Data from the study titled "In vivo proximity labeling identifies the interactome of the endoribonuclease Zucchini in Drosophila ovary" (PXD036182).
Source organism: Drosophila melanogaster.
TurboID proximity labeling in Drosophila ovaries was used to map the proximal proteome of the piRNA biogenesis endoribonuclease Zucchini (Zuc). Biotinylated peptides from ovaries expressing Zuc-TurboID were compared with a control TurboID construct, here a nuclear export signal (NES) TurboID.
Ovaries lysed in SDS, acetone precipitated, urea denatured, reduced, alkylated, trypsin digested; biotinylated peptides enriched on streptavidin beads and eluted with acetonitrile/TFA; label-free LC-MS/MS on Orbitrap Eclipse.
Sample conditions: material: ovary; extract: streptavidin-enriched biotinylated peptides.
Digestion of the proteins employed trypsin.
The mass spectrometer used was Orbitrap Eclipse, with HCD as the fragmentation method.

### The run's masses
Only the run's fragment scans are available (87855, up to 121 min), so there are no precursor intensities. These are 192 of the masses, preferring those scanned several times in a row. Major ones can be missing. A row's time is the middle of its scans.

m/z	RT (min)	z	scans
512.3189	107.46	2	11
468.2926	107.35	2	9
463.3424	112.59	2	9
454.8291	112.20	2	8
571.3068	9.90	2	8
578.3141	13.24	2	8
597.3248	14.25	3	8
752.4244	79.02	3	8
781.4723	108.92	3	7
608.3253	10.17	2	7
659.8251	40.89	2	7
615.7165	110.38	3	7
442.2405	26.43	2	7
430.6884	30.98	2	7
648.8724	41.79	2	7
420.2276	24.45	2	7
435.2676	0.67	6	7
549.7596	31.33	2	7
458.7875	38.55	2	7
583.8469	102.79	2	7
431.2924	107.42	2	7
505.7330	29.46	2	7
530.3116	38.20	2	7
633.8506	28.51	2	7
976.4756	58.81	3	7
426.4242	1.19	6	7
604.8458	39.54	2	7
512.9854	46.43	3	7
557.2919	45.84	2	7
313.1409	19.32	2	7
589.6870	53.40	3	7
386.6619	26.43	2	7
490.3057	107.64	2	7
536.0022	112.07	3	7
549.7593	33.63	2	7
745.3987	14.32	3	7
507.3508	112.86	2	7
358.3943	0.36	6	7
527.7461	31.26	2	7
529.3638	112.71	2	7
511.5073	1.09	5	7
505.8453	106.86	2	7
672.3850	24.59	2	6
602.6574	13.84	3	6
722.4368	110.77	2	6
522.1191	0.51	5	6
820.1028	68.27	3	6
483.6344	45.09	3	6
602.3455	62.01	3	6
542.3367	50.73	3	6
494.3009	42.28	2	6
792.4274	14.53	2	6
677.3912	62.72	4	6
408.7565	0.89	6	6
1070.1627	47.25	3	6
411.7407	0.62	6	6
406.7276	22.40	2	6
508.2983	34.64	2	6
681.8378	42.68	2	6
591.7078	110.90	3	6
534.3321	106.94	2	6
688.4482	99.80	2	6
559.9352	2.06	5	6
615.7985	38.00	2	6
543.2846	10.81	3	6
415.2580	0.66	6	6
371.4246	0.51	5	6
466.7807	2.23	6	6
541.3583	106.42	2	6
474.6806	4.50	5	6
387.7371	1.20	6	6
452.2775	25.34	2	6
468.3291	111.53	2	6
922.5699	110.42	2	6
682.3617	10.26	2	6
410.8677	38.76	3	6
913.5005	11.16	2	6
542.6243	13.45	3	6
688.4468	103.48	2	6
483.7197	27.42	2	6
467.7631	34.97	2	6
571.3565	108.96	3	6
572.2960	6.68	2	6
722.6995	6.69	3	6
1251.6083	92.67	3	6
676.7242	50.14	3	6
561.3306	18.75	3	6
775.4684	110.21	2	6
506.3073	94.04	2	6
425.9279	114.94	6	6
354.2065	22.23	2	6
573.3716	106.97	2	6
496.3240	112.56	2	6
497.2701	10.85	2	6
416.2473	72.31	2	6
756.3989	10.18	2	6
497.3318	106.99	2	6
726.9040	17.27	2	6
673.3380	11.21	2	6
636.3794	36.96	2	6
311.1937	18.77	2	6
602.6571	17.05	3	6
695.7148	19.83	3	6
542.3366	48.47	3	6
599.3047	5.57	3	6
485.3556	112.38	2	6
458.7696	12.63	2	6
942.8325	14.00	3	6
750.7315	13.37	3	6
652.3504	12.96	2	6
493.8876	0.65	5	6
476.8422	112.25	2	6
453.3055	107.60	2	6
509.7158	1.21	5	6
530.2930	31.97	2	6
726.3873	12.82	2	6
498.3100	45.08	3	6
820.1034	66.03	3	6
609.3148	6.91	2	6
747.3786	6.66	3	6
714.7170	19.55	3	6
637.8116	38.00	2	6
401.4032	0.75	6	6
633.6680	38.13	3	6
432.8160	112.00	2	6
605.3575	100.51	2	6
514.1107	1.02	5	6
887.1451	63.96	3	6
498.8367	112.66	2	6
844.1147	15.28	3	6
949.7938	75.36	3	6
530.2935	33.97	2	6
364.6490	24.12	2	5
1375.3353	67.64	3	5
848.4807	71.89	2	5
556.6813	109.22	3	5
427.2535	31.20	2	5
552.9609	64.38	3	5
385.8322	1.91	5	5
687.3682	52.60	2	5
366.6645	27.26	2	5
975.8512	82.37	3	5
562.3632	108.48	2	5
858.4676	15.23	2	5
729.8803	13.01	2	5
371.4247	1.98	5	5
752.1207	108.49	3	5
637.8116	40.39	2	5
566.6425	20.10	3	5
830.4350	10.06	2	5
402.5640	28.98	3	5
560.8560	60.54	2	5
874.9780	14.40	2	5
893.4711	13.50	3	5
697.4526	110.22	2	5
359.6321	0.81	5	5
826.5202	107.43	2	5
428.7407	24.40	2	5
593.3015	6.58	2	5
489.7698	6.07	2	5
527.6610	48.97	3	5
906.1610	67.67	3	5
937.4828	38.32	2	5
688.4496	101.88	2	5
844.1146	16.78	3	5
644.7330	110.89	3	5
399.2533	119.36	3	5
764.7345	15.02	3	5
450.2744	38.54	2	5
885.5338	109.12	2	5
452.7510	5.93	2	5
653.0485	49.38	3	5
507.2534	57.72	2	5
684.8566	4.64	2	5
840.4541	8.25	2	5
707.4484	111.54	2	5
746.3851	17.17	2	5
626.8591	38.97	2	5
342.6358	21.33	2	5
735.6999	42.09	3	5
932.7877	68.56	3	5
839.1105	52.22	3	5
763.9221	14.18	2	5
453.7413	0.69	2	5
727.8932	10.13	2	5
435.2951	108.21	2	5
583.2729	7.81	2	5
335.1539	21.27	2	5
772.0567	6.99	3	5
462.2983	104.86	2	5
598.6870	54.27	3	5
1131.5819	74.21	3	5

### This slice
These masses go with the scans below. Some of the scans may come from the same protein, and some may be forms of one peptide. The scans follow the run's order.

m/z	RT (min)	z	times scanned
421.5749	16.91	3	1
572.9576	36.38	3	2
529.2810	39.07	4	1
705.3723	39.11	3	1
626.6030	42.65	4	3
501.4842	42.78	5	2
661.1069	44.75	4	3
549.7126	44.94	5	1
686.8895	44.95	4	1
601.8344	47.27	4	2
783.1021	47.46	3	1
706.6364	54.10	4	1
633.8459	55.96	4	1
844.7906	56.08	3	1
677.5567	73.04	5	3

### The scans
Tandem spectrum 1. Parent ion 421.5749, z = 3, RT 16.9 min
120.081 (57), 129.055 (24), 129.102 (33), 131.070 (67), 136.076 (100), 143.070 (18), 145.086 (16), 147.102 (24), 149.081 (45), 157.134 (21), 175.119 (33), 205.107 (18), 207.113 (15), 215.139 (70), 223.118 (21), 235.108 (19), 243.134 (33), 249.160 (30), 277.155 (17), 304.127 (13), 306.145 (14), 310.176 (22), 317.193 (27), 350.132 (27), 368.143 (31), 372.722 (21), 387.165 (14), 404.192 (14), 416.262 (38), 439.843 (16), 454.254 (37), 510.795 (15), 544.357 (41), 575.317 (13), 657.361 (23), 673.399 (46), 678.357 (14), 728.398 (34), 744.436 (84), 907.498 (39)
Top candidate: IELYAEKVAAR
Confidence: firm
Marked peaks:
120.081 57 none
129.055 24 none
129.102 33 none
131.070 67 none
136.076 100 Y immonium
143.070 18 none
145.086 16 none
147.102 24 none
149.081 45 none
157.134 21 none
175.119 33 y1
205.107 18 none
207.113 15 int. YA-CO
215.139 70 a2
223.118 21 none
235.108 19 int. YA
243.134 33 b2
249.160 30 int. LY-CO
277.155 17 int. LY
304.127 13 none
306.145 14 none
310.176 22 none
317.193 27 y3
350.132 27 none
368.143 31 none
372.722 21 y7 2+
387.165 14 none
404.192 14 none
416.262 38 y4
439.843 16 none
454.254 37 y8 2+
510.795 15 y9 2+
544.357 41 y5
575.317 13 y10 2+
657.361 23 none
673.399 46 y6
678.357 14 none
728.398 34 none
744.436 84 y7
907.498 39 y8

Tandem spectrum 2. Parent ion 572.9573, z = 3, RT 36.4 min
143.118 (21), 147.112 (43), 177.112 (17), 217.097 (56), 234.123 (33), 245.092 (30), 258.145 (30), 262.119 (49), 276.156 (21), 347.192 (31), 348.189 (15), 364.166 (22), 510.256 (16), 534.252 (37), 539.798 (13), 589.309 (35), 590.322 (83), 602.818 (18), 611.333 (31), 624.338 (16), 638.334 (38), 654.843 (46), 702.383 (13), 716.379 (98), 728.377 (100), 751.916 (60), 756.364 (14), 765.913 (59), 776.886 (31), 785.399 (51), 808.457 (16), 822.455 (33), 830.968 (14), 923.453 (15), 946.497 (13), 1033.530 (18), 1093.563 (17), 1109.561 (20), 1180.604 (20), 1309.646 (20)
Top candidate: FNFETGRIELYAEK
Confidence: firm
Marked peaks:
143.118 21 none
147.112 43 y1
177.112 17 none
217.097 56 none
234.123 33 a2
245.092 30 b2-NH3
258.145 30 y2-H2O
262.119 49 b2
276.156 21 y2
347.192 31 y3
348.189 15 int. LYA
364.166 22 none
510.256 16 y4
534.252 37 none
539.798 13 y9 2+
589.309 35 none
590.322 83 y10 2+
602.818 18 none
611.333 31 none
624.338 16 none
638.334 38 none
654.843 46 y11 2+
702.383 13 none
716.379 98 none
728.377 100 y12 2+
751.916 60 none
756.364 14 none
765.913 59 none
776.886 31 none
785.399 51 y13 2+
808.457 16 none
822.455 33 none
830.968 14 none
923.453 15 none
946.497 13 none
1033.530 18 none
1093.563 17 none
1109.561 20 none
1180.604 20 none
1309.646 20 none

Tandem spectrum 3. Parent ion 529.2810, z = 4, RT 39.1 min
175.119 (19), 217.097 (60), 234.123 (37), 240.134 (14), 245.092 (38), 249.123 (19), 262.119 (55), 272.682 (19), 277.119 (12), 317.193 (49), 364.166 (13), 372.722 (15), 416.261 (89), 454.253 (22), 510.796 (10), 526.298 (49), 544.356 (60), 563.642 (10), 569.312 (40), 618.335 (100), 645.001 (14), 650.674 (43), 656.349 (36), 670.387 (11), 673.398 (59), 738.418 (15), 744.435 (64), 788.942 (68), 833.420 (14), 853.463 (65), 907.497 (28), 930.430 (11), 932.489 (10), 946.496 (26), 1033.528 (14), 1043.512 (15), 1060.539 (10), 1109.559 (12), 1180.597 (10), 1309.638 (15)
Against scan 2, this peptide measures about 397.24 Da heavier. Recurring here: scan 2's b2. Shifted by that mass, divided by the ion's charge: that scan's y1 to 544.356 (y5 here), y2 to 673.398 (y6 here), y3 to 744.435 (y7 here), y4 to 907.497 (y8 here), y9 2+ to 738.418 (y13 2+ here).
Top candidate: FNFETGRIELYAEKVAAR
Confidence: firm
Marked peaks:
175.119 19 y1
217.097 60 none
234.123 37 a2
240.134 14 none
245.092 38 b2-NH3
249.123 19 int. FE-CO
262.119 55 b2
272.682 19 y5 2+
277.119 12 int. FE
317.193 49 y3
364.166 13 none
372.722 15 y7 2+
416.261 89 y4
454.253 22 y8 2+
510.796 10 y9 2+
526.298 49 y14 3+
544.356 60 y5
563.642 10 none
569.312 40 y15 3+
618.335 100 y16 3+
645.001 14 none
650.674 43 none
656.349 36 y17 3+
670.387 11 none
673.398 59 y6
738.418 15 y13 2+
744.435 64 y7
788.942 68 y14 2+
833.420 14 none
853.463 65 y15 2+
907.497 28 y8
930.430 11 none
932.489 10 none
946.496 26 none
1033.528 14 none
1043.512 15 none
1060.539 10 none
1109.559 12 none
1180.597 10 none
1309.638 15 none

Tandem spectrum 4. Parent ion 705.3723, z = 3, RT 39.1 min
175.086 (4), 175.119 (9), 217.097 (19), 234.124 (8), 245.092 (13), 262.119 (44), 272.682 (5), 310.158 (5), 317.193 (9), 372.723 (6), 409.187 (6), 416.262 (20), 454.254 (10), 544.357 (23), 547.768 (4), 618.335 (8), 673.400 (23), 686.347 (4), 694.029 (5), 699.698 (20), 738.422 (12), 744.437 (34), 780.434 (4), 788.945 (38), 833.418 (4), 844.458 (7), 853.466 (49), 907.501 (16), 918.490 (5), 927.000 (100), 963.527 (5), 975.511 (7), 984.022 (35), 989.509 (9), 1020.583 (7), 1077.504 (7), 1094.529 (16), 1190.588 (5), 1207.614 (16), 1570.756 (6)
Same neutral mass as scan 3, in a different charge state and at about the same time. Shared peaks include scan 3's y7, y7 2+, y8, y8 2+, y13 2+, y14 2+, y15 2+ and y16 3+.
Top candidate: FNFETGRIELYAEKVAAR
Confidence: firm
Marked peaks:
175.086 4 none
175.119 9 y1
217.097 19 none
234.124 8 a2
245.092 13 b2-NH3
262.119 44 b2
272.682 5 y5 2+
310.158 5 none
317.193 9 y3
372.723 6 y7 2+
409.187 6 b3
416.262 20 y4
454.254 10 y8 2+
544.357 23 y5
547.768 4 b9 2+
618.335 8 y16 3+
673.400 23 y6
686.347 4 none
694.029 5 none
699.698 20 precursor-NH3 3+
738.422 12 y13 2+
744.437 34 y7
780.434 4 y14-NH3 2+
788.945 38 y14 2+
833.418 4 none
844.458 7 y15-H2O 2+
853.466 49 y15 2+
907.501 16 y8
918.490 5 y16-NH3 2+
927.000 100 y16 2+
963.527 5 none
975.511 7 y17-NH3 2+
984.022 35 y17 2+
989.509 9 none
1020.583 7 y9
1077.504 7 b9-NH3
1094.529 16 b9
1190.588 5 b10-NH3
1207.614 16 b10
1570.756 6 b13

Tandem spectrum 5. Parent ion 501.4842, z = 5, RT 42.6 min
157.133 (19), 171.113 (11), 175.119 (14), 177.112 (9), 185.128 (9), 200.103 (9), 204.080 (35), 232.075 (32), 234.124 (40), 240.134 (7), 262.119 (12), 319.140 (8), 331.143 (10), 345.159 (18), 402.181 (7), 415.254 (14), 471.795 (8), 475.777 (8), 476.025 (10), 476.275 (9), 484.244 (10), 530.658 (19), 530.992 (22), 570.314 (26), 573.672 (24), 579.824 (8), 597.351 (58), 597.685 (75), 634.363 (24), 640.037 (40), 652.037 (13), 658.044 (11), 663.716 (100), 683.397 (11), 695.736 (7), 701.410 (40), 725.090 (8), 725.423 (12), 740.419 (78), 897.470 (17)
Top candidate: GLC[Carbamidomethyl]AIAQAESLRYKLTGGLAVRR
Confidence: firm
Marked peaks:
157.133 19 none
171.113 11 b2
175.119 14 y1
177.112 9 none
185.128 9 none
200.103 9 none
204.080 35 none
232.075 32 none
234.124 40 none
240.134 7 none
262.119 12 none
319.140 8 none
331.143 10 b3
345.159 18 int. LC[Carbamidomethyl]A
402.181 7 b4
415.254 14 y8 2+
471.795 8 y9 2+
475.777 8 none
476.025 10 none
476.275 9 none
484.244 10 none
530.658 19 y14 3+
530.992 22 y14 3+ isotope
570.314 26 none
573.672 24 y15 3+
579.824 8 none
597.351 58 y16 3+
597.685 75 y16 3+ isotope
634.363 24 none
640.037 40 y17 3+
652.037 13 none
658.044 11 none
663.716 100 y18 3+
683.397 11 none
695.736 7 none
701.410 40 y19 3+
725.090 8 y20 3+
725.423 12 y20 3+ isotope
740.419 78 none
897.470 17 none

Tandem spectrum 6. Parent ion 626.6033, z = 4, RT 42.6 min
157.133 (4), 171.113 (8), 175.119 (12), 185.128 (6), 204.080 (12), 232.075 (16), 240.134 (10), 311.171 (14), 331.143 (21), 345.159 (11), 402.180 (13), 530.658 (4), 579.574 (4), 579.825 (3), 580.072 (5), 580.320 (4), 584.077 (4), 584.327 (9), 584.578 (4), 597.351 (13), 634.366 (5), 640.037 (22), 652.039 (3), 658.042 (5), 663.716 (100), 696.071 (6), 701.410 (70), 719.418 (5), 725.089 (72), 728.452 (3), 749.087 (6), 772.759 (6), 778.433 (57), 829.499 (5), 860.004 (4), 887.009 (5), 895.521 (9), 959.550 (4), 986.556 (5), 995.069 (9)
The same neutral mass as scan 5, at another charge and at about the same time. Recurring here: scan 5's b4, y1, y14 3+, y16 3+, y17 3+, y18 3+, y19 3+ and y20 3+.
Top candidate: GLC[Carbamidomethyl]AIAQAESLRYKLTGGLAVRR
Confidence: firm
Marked peaks:
157.133 4 int. AI-CO
171.113 8 b2
175.119 12 y1
185.128 6 int. AI
204.080 12 int. C[Carbamidomethyl]A-CO
232.075 16 int. C[Carbamidomethyl]A
240.134 10 none
311.171 14 none
331.143 21 b3
345.159 11 int. LC[Carbamidomethyl]A
402.180 13 b4
530.658 4 y14 3+
579.574 4 none
579.825 3 none
580.072 5 none
580.320 4 none
584.077 4 y21 4+
584.327 9 y21 4+ isotope
584.578 4 y21 4+ 2nd isotope
597.351 13 y16 3+
634.366 5 none
640.037 22 y17 3+
652.039 3 none
658.042 5 none
663.716 100 y18 3+
696.071 6 none
701.410 70 y19 3+
719.418 5 none
725.089 72 y20 3+
728.452 3 y7
749.087 6 none
772.759 6 none
778.433 57 y21 3+
829.499 5 y8
860.004 4 y15 2+
887.009 5 y16-NH3 2+
895.521 9 y16 2+
959.550 4 y17 2+
986.556 5 y18-NH3 2+
995.069 9 y18 2+

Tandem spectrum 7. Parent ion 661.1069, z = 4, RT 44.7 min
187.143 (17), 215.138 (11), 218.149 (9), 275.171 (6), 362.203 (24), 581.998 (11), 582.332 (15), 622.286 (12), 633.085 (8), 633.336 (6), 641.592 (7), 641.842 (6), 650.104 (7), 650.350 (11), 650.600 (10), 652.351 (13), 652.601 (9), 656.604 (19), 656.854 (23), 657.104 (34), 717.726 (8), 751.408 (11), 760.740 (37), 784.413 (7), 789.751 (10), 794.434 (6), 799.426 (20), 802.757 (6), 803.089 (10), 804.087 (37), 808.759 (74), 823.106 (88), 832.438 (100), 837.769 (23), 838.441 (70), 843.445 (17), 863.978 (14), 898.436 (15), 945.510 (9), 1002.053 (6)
Top candidate: LTGGLAVRRAC[Carbamidomethyl]YGVLRYIMESGAK
Confidence: good
Marked peaks:
187.143 17 a2
215.138 11 b2
218.149 9 y2
275.171 6 y3
362.203 24 y4
581.998 11 b16 3+
582.332 15 b16 3+ isotope
622.286 12 y6
633.085 8 none
633.336 6 none
641.592 7 none
641.842 6 none
650.104 7 none
650.350 11 none
650.600 10 none
652.351 13 none
652.601 9 none
656.604 19 precursor-H2O 4+
656.854 23 precursor-NH3 4+
657.104 34 precursor-NH3 4+ isotope
717.726 8 b19 3+
751.408 11 none
760.740 37 b20 3+
784.413 7 none
789.751 10 b21 3+
794.434 6 b15 2+
799.426 20 none
802.757 6 none
803.089 10 none
804.087 37 none
808.759 74 b22 3+
823.106 88 none
832.438 100 b23 3+
837.769 23 none
838.441 70 none
843.445 17 y23 3+
863.978 14 b16-NH3 2+
898.436 15 y8
945.510 9 b17-NH3 2+
1002.053 6 b18-NH3 2+

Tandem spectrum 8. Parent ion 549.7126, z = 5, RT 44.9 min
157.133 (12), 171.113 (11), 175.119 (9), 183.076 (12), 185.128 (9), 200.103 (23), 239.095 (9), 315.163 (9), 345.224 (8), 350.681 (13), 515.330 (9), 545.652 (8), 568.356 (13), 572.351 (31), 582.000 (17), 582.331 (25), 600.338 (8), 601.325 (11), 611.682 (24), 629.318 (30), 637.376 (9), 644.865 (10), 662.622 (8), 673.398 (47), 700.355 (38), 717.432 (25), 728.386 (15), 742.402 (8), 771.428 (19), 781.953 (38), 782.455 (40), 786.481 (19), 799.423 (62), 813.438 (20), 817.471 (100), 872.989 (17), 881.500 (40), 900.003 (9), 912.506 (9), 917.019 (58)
Top candidate: VAARGLC[Carbamidomethyl]AIAQAESLRYKLTGGLAVR
Confidence: firm
Marked peaks:
157.133 12 int. AI-CO
171.113 11 b2
175.119 9 y1
183.076 12 none
185.128 9 int. AI
200.103 23 int. AQ
239.095 9 none
315.163 9 none
345.224 8 y3
350.681 13 none
515.330 9 y5
545.652 8 none
568.356 13 b6
572.351 31 y6
582.000 17 none
582.331 25 none
600.338 8 none
601.325 11 none
611.682 24 y17 3+
629.318 30 none
637.376 9 none
644.865 10 none
662.622 8 none
673.398 47 y7
700.355 38 none
717.432 25 y13 2+
728.386 15 b7
742.402 8 none
771.428 19 a8
781.953 38 y14 2+
782.455 40 y14 2+ isotope
786.481 19 y8
799.423 62 b8
813.438 20 none
817.471 100 y15 2+
872.989 17 y16-NH3 2+
881.500 40 y16 2+
900.003 9 none
912.506 9 b9
917.019 58 y17 2+

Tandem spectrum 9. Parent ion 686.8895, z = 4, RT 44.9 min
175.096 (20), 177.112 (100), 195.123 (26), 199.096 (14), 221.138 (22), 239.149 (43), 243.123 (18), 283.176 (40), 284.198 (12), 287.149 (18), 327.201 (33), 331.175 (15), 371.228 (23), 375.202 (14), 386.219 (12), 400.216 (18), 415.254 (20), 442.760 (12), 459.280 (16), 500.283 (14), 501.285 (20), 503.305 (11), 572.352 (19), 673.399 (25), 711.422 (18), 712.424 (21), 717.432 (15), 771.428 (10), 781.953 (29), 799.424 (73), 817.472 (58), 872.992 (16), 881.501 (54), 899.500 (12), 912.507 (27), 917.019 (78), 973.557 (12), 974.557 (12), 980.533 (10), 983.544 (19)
The same neutral mass as scan 8, at another charge and at about the same time. Shared peaks include that scan's b9, y6, y7, y13 2+, y14 2+, y15 2+, y16 2+ and y17 2+.
Top candidate: VAARGLC[Carbamidomethyl]AIAQAESLRYKLTGGLAVR
Confidence: good
Marked peaks:
175.096 20 none
177.112 100 none
195.123 26 none
199.096 14 none
221.138 22 none
239.149 43 none
243.123 18 none
283.176 40 none
284.198 12 int. LAV
287.149 18 none
327.201 33 none
331.175 15 none
371.228 23 none
375.202 14 none
386.219 12 none
400.216 18 b8 2+
415.254 20 none
442.760 12 none
459.280 16 none
500.283 14 none
501.285 20 none
503.305 11 none
572.352 19 y6
673.399 25 y7
711.422 18 none
712.424 21 none
717.432 15 y13 2+
771.428 10 a8
781.953 29 y14 2+
799.424 73 b8
817.472 58 y15 2+
872.992 16 y16-NH3 2+
881.501 54 y16 2+
899.500 12 none
912.507 27 b9
917.019 78 y17 2+
973.557 12 y18 2+
974.557 12 none
980.533 10 none
983.544 19 b10

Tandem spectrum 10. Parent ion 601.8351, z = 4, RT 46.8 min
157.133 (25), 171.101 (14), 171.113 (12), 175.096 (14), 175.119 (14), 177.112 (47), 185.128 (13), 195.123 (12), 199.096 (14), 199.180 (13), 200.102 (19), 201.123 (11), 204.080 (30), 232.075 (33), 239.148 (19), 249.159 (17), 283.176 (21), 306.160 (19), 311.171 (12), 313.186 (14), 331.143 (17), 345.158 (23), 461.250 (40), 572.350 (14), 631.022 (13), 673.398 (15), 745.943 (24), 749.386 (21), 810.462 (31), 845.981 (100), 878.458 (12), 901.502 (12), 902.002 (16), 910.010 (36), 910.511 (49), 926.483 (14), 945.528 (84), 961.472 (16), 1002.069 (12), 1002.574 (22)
Against scan 6, this peptide measures about 99.07 Da lighter. Recurring here: that scan's b2, b3 and y1. Shifted by that mass, divided by the ion's charge: that scan's y15 2+ to 810.462 (y14 2+ here), y16 2+ to 845.981 (y15 2+ here), y17 2+ to 910.010 (y16 2+ here), y18 2+ to 945.528 (y17 2+ here).
Top candidate: GLC[Carbamidomethyl]AIAQAESLRYK[Carbamidomethyl]LTGGLAVR
Confidence: fair
Marked peaks:
157.133 25 none
171.101 14 none
171.113 12 b2
175.096 14 none
175.119 14 y1
177.112 47 none
185.128 13 none
195.123 12 none
199.096 14 none
199.180 13 none
200.102 19 none
201.123 11 none
204.080 30 none
232.075 33 none
239.148 19 none
249.159 17 none
283.176 21 none
306.160 19 none
311.171 12 none
313.186 14 int. IAQ
331.143 17 b3
345.158 23 int. LC[Carbamidomethyl]A
461.250 40 none
572.350 14 y6
631.022 13 none
673.398 15 y7
745.943 24 y13 2+
749.386 21 none
810.462 31 y14 2+
845.981 100 y15 2+
878.458 12 none
901.502 12 y16-NH3 2+
902.002 16 y16-NH3 2+ isotope
910.010 36 y16 2+
910.511 49 y16 2+ isotope
926.483 14 none
945.528 84 y17 2+
961.472 16 none
1002.069 12 y18 2+
1002.574 22 y18 2+ isotope

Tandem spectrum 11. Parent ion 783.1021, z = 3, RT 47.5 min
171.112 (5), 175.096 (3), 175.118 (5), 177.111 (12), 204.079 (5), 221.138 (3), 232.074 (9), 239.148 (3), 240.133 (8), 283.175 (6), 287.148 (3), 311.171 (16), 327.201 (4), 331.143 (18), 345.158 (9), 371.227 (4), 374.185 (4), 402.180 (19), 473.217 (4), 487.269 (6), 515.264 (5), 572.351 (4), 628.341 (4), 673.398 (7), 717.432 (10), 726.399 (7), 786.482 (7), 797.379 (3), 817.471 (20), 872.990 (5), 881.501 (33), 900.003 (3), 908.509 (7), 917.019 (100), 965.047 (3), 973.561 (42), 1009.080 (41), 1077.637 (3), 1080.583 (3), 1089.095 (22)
Compared with scan 6, the neutral mass is about 156.10 Da lighter. Recurring here: scan 6's b2, b3, b4 and y1. Moved by the same mass, divided by the ion's charge: that scan's y7 to 572.351 (y6 here), y8 to 673.398 (y7 here), y16 2+ to 817.471 (y15 2+ here), y17 2+ to 881.501 (y16 2+ here), y18 2+ to 917.019 (y17 2+ here).
Top candidate: GLC[Carbamidomethyl]AIAQAESLRYKLTGGLAVR
Confidence: firm
Marked peaks:
171.112 5 b2
175.096 3 none
175.118 5 y1
177.111 12 none
204.079 5 int. C[Carbamidomethyl]A-CO
221.138 3 none
232.074 9 int. C[Carbamidomethyl]A
239.148 3 none
240.133 8 none
283.175 6 none
287.148 3 none
311.171 16 none
327.201 4 none
331.143 18 b3
345.158 9 int. LC[Carbamidomethyl]A
371.227 4 none
374.185 4 a4
402.180 19 b4
473.217 4 none
487.269 6 a5
515.264 5 b5
572.351 4 y6
628.341 4 none
673.398 7 y7
717.432 10 y13 2+
726.399 7 y20 3+
786.482 7 y8
797.379 3 none
817.471 20 y15 2+
872.990 5 y16-NH3 2+
881.501 33 y16 2+
900.003 3 none
908.509 7 y17-NH3 2+
917.019 100 y17 2+
965.047 3 y18-NH3 2+
973.561 42 y18 2+
1009.080 41 y19 2+
1077.637 3 y10
1080.583 3 y20-NH3 2+
1089.095 22 y20 2+

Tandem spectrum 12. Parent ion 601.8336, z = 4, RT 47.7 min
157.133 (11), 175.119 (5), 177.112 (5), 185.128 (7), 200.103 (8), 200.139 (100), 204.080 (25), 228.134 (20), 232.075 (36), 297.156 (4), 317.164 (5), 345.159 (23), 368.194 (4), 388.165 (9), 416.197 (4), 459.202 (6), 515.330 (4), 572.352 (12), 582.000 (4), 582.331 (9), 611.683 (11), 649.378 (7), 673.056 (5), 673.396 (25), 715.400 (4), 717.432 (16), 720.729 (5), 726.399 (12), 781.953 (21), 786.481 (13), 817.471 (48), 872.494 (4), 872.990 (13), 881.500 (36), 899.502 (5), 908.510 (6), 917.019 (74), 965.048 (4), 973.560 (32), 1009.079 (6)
Relative to scan 11, the neutral mass is about 57.02 Da heavier. The peaks in common include scan 11's y8, y13 2+, y15 2+, y16 2+, y17 2+, y18 2+, y19 2+ and y20 3+. Shifted by that mass: that scan's b2 to 228.134, b3 to 388.165, b4 to 459.202.
Top candidate: [Carbamidomethyl]-GLC[Carbamidomethyl]AIAQAESLRYKLTGGLAVR
Confidence: tentative
Marked peaks:
157.133 11 int. AI-CO
175.119 5 y1
177.112 5 none
185.128 7 int. AI
200.103 8 int. AQ
200.139 100 a2
204.080 25 int. C[Carbamidomethyl]A-CO
228.134 20 b2
232.075 36 int. C[Carbamidomethyl]A
297.156 4 none
317.164 5 none
345.159 23 int. LC[Carbamidomethyl]A
368.194 4 none
388.165 9 b3
416.197 4 int. C[Carbamidomethyl]AIA
459.202 6 b4
515.330 4 y5
572.352 12 y6
582.000 4 none
582.331 9 none
611.683 11 y17 3+
649.378 7 y18 3+
673.056 5 y19 3+
673.396 25 y7
715.400 4 none
717.432 16 y13 2+
720.729 5 none
726.399 12 y20 3+
781.953 21 y14 2+
786.481 13 y8
817.471 48 y15 2+
872.494 4 y16-H2O 2+
872.990 13 y16-NH3 2+
881.500 36 y16 2+
899.502 5 none
908.510 6 y17-NH3 2+
917.019 74 y17 2+
965.048 4 y18-NH3 2+
973.560 32 y18 2+
1009.079 6 y19 2+

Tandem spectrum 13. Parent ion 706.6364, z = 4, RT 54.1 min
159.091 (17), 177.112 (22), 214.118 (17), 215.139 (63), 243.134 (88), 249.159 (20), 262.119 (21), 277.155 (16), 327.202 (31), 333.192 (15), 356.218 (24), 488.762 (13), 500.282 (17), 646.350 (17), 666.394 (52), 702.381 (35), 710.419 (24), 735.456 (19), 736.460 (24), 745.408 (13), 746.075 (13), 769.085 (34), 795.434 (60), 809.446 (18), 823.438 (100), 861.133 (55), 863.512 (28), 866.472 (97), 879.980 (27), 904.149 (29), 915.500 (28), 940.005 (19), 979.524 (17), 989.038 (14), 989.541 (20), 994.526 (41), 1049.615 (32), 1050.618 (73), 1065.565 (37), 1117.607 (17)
Top candidate: IELYAEKVAARGLC[Carbamidomethyl]AIAQAESLRYK
Confidence: firm
Marked peaks:
159.091 17 none
177.112 22 none
214.118 17 none
215.139 63 a2
243.134 88 b2
249.159 20 int. LY-CO
262.119 21 none
277.155 16 int. LY
327.202 31 none
333.192 15 none
356.218 24 b3
488.762 13 y8-H2O 2+
500.282 17 b9-H2O 2+
646.350 17 none
666.394 52 y5
702.381 35 none
710.419 24 none
735.456 19 none
736.460 24 none
745.408 13 y20 3+
746.075 13 none
769.085 34 y21 3+
795.434 60 y6
809.446 18 none
823.438 100 b15 2+
861.133 55 y23 3+
863.512 28 none
866.472 97 y7
879.980 27 b16 2+
904.149 29 y24 3+
915.500 28 b17 2+
940.005 19 none
979.524 17 b18 2+
989.038 14 y18 2+
989.541 20 y18 2+ isotope
994.526 41 y8
1049.615 32 none
1050.618 73 none
1065.565 37 y9
1117.607 17 y20 2+

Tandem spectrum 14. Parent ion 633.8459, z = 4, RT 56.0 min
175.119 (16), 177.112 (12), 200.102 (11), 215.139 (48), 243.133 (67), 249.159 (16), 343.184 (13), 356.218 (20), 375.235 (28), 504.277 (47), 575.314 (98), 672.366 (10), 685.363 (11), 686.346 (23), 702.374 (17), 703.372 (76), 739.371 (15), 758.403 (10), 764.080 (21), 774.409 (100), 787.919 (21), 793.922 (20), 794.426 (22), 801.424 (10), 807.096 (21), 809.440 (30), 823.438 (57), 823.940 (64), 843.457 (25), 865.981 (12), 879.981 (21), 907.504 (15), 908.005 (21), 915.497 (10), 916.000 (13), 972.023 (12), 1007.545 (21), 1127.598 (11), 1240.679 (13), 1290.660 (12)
Compared with scan 13, this peptide measures about 291.16 Da lighter. Recurring here: scan 13's b2, b3, b15 2+, b16 2+ and b17 2+. Shifted by that mass: scan 13's y5 to 375.235 (y3 here), y6 to 504.277 (y4 here), y7 to 575.314 (y5 here), y8 to 703.372 (y6 here), y9 to 774.409 (y7 here).
Top candidate: IELYAEKVAARGLC[Carbamidomethyl]AIAQAESLR
Confidence: firm
Marked peaks:
175.119 16 y1
177.112 12 none
200.102 11 int. AQ
215.139 48 a2
243.133 67 b2
249.159 16 none
343.184 13 y6-H2O 2+
356.218 20 b3
375.235 28 y3
504.277 47 y4
575.314 98 y5
672.366 10 none
685.363 11 y6-H2O
686.346 23 y6-NH3
702.374 17 none
703.372 76 y6
739.371 15 none
758.403 10 y14 2+
764.080 21 y21 3+
774.409 100 y7
787.919 21 b14 2+
793.922 20 y15 2+
794.426 22 y15 2+ isotope
801.424 10 none
807.096 21 y22 3+
809.440 30 none
823.438 57 b15 2+
823.940 64 b15 2+ isotope
843.457 25 y16 2+
865.981 12 none
879.981 21 b16 2+
907.504 15 y17 2+
908.005 21 y17 2+ isotope
915.497 10 b17 2+
916.000 13 b17 2+ isotope
972.023 12 y18 2+
1007.545 21 y19 2+
1127.598 11 none
1240.679 13 none
1290.660 12 none

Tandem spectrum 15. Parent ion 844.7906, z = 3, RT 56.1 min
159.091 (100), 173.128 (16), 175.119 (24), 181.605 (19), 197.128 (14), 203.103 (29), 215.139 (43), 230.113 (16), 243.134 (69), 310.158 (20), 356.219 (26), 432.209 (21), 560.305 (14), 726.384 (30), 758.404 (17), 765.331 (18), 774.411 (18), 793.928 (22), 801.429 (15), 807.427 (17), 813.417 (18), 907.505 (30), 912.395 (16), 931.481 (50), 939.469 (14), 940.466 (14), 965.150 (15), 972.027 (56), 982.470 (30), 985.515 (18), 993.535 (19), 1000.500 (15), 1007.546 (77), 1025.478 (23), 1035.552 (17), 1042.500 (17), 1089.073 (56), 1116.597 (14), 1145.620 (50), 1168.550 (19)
Same neutral mass as scan 14, at another charge and at about the same time. The peaks in common include that scan's b3, y1, y7, y14 2+, y15 2+, y17 2+, y18 2+ and y19 2+.
Top candidate: IELYAEKVAARGLC[Carbamidomethyl]AIAQAESLR
Confidence: good
Marked peaks:
159.091 100 none
173.128 16 none
175.119 24 y1
181.605 19 none
197.128 14 none
203.103 29 none
215.139 43 a2
230.113 16 none
243.134 69 b2
310.158 20 none
356.219 26 b3
432.209 21 none
560.305 14 none
726.384 30 y20 3+
758.404 17 y14 2+
765.331 18 none
774.411 18 y7
793.928 22 y15 2+
801.429 15 none
807.427 17 none
813.417 18 none
907.505 30 y17 2+
912.395 16 none
931.481 50 none
939.469 14 none
940.466 14 none
965.150 15 none
972.027 56 y18 2+
982.470 30 none
985.515 18 none
993.535 19 none
1000.500 15 none
1007.546 77 y19 2+
1025.478 23 none
1035.552 17 none
1042.500 17 none
1089.073 56 y20 2+
1116.597 14 none
1145.620 50 y21 2+
1168.550 19 none

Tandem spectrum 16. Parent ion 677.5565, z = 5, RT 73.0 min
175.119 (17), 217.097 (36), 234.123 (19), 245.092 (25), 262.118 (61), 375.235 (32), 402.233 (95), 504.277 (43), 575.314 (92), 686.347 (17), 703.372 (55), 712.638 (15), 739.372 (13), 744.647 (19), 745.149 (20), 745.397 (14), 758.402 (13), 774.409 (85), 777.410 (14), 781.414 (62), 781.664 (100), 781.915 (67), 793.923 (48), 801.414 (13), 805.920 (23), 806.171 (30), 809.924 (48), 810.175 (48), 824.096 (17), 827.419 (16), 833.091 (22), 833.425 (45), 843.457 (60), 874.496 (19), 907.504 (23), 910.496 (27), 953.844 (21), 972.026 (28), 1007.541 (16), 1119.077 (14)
Compared with scan 14, the neutral mass is about 851.39 Da heavier. Recurring here: scan 14's y6, y7, y14 2+, y15 2+, y16 2+, y17 2+, y18 2+ and y19 2+.
Top candidate: FNFETGRIELYAEKVAARGLC[Carbamidomethyl]AIAQAESLR
Confidence: good
Marked peaks:
175.119 17 y1
217.097 36 none
234.123 19 a2
245.092 25 b2-NH3
262.118 61 b2
375.235 32 y3
402.233 95 none
504.277 43 y4
575.314 92 y5
686.347 17 y6-NH3
703.372 55 y6
712.638 15 none
739.372 13 none
744.647 19 none
745.149 20 none
745.397 14 none
758.402 13 y14 2+
774.409 85 y7
777.410 14 none
781.414 62 none
781.664 100 none
781.915 67 none
793.923 48 y15 2+
801.414 13 none
805.920 23 none
806.171 30 none
809.924 48 none
810.175 48 none
824.096 17 none
827.419 16 none
833.091 22 b22 3+
833.425 45 b22 3+ isotope
843.457 60 y16 2+
874.496 19 none
907.504 23 y17 2+
910.496 27 none
953.844 21 none
972.026 28 y18 2+
1007.541 16 y19 2+
1119.077 14 none

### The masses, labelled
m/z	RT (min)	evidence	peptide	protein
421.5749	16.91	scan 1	IELYAEKVAAR	RpS3
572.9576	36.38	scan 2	FNFETGRIELYAEK	RpS3
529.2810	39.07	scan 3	FNFETGRIELYAEKVAAR	RpS3
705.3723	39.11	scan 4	FNFETGRIELYAEKVAAR	RpS3
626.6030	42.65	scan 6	GLC[Carbamidomethyl]AIAQAESLRYKLTGGLAVRR	RpS3
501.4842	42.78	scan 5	GLC[Carbamidomethyl]AIAQAESLRYKLTGGLAVRR	RpS3
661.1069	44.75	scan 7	LTGGLAVRRAC[Carbamidomethyl]YGVLRYIMESGAK	RpS3
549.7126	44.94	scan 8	VAARGLC[Carbamidomethyl]AIAQAESLRYKLTGGLAVR	RpS3
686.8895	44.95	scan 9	VAARGLC[Carbamidomethyl]AIAQAESLRYKLTGGLAVR	RpS3
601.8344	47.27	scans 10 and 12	GLC[Carbamidomethyl]AIAQAESLRYK[Carbamidomethyl]LTGGLAVR (uncertain)	RpS3, if the peptide is right
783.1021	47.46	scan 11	GLC[Carbamidomethyl]AIAQAESLRYKLTGGLAVR	RpS3
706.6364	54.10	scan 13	IELYAEKVAARGLC[Carbamidomethyl]AIAQAESLRYK	RpS3
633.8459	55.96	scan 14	IELYAEKVAARGLC[Carbamidomethyl]AIAQAESLR	RpS3
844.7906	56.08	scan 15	IELYAEKVAARGLC[Carbamidomethyl]AIAQAESLR	RpS3
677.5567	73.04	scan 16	FNFETGRIELYAEKVAARGLC[Carbamidomethyl]AIAQAESLR	RpS3

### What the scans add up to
- Scans 1, 2, 3, 4, 5, 6, 7, 8, 9, 11, 13, 14, 15 and 16: 10 peptides of Small ribosomal subunit protein uS3 (RpS3, Q06559). These scans cover residues 79-134 of its 246 residues. Scans 10 and 12 may belong here too.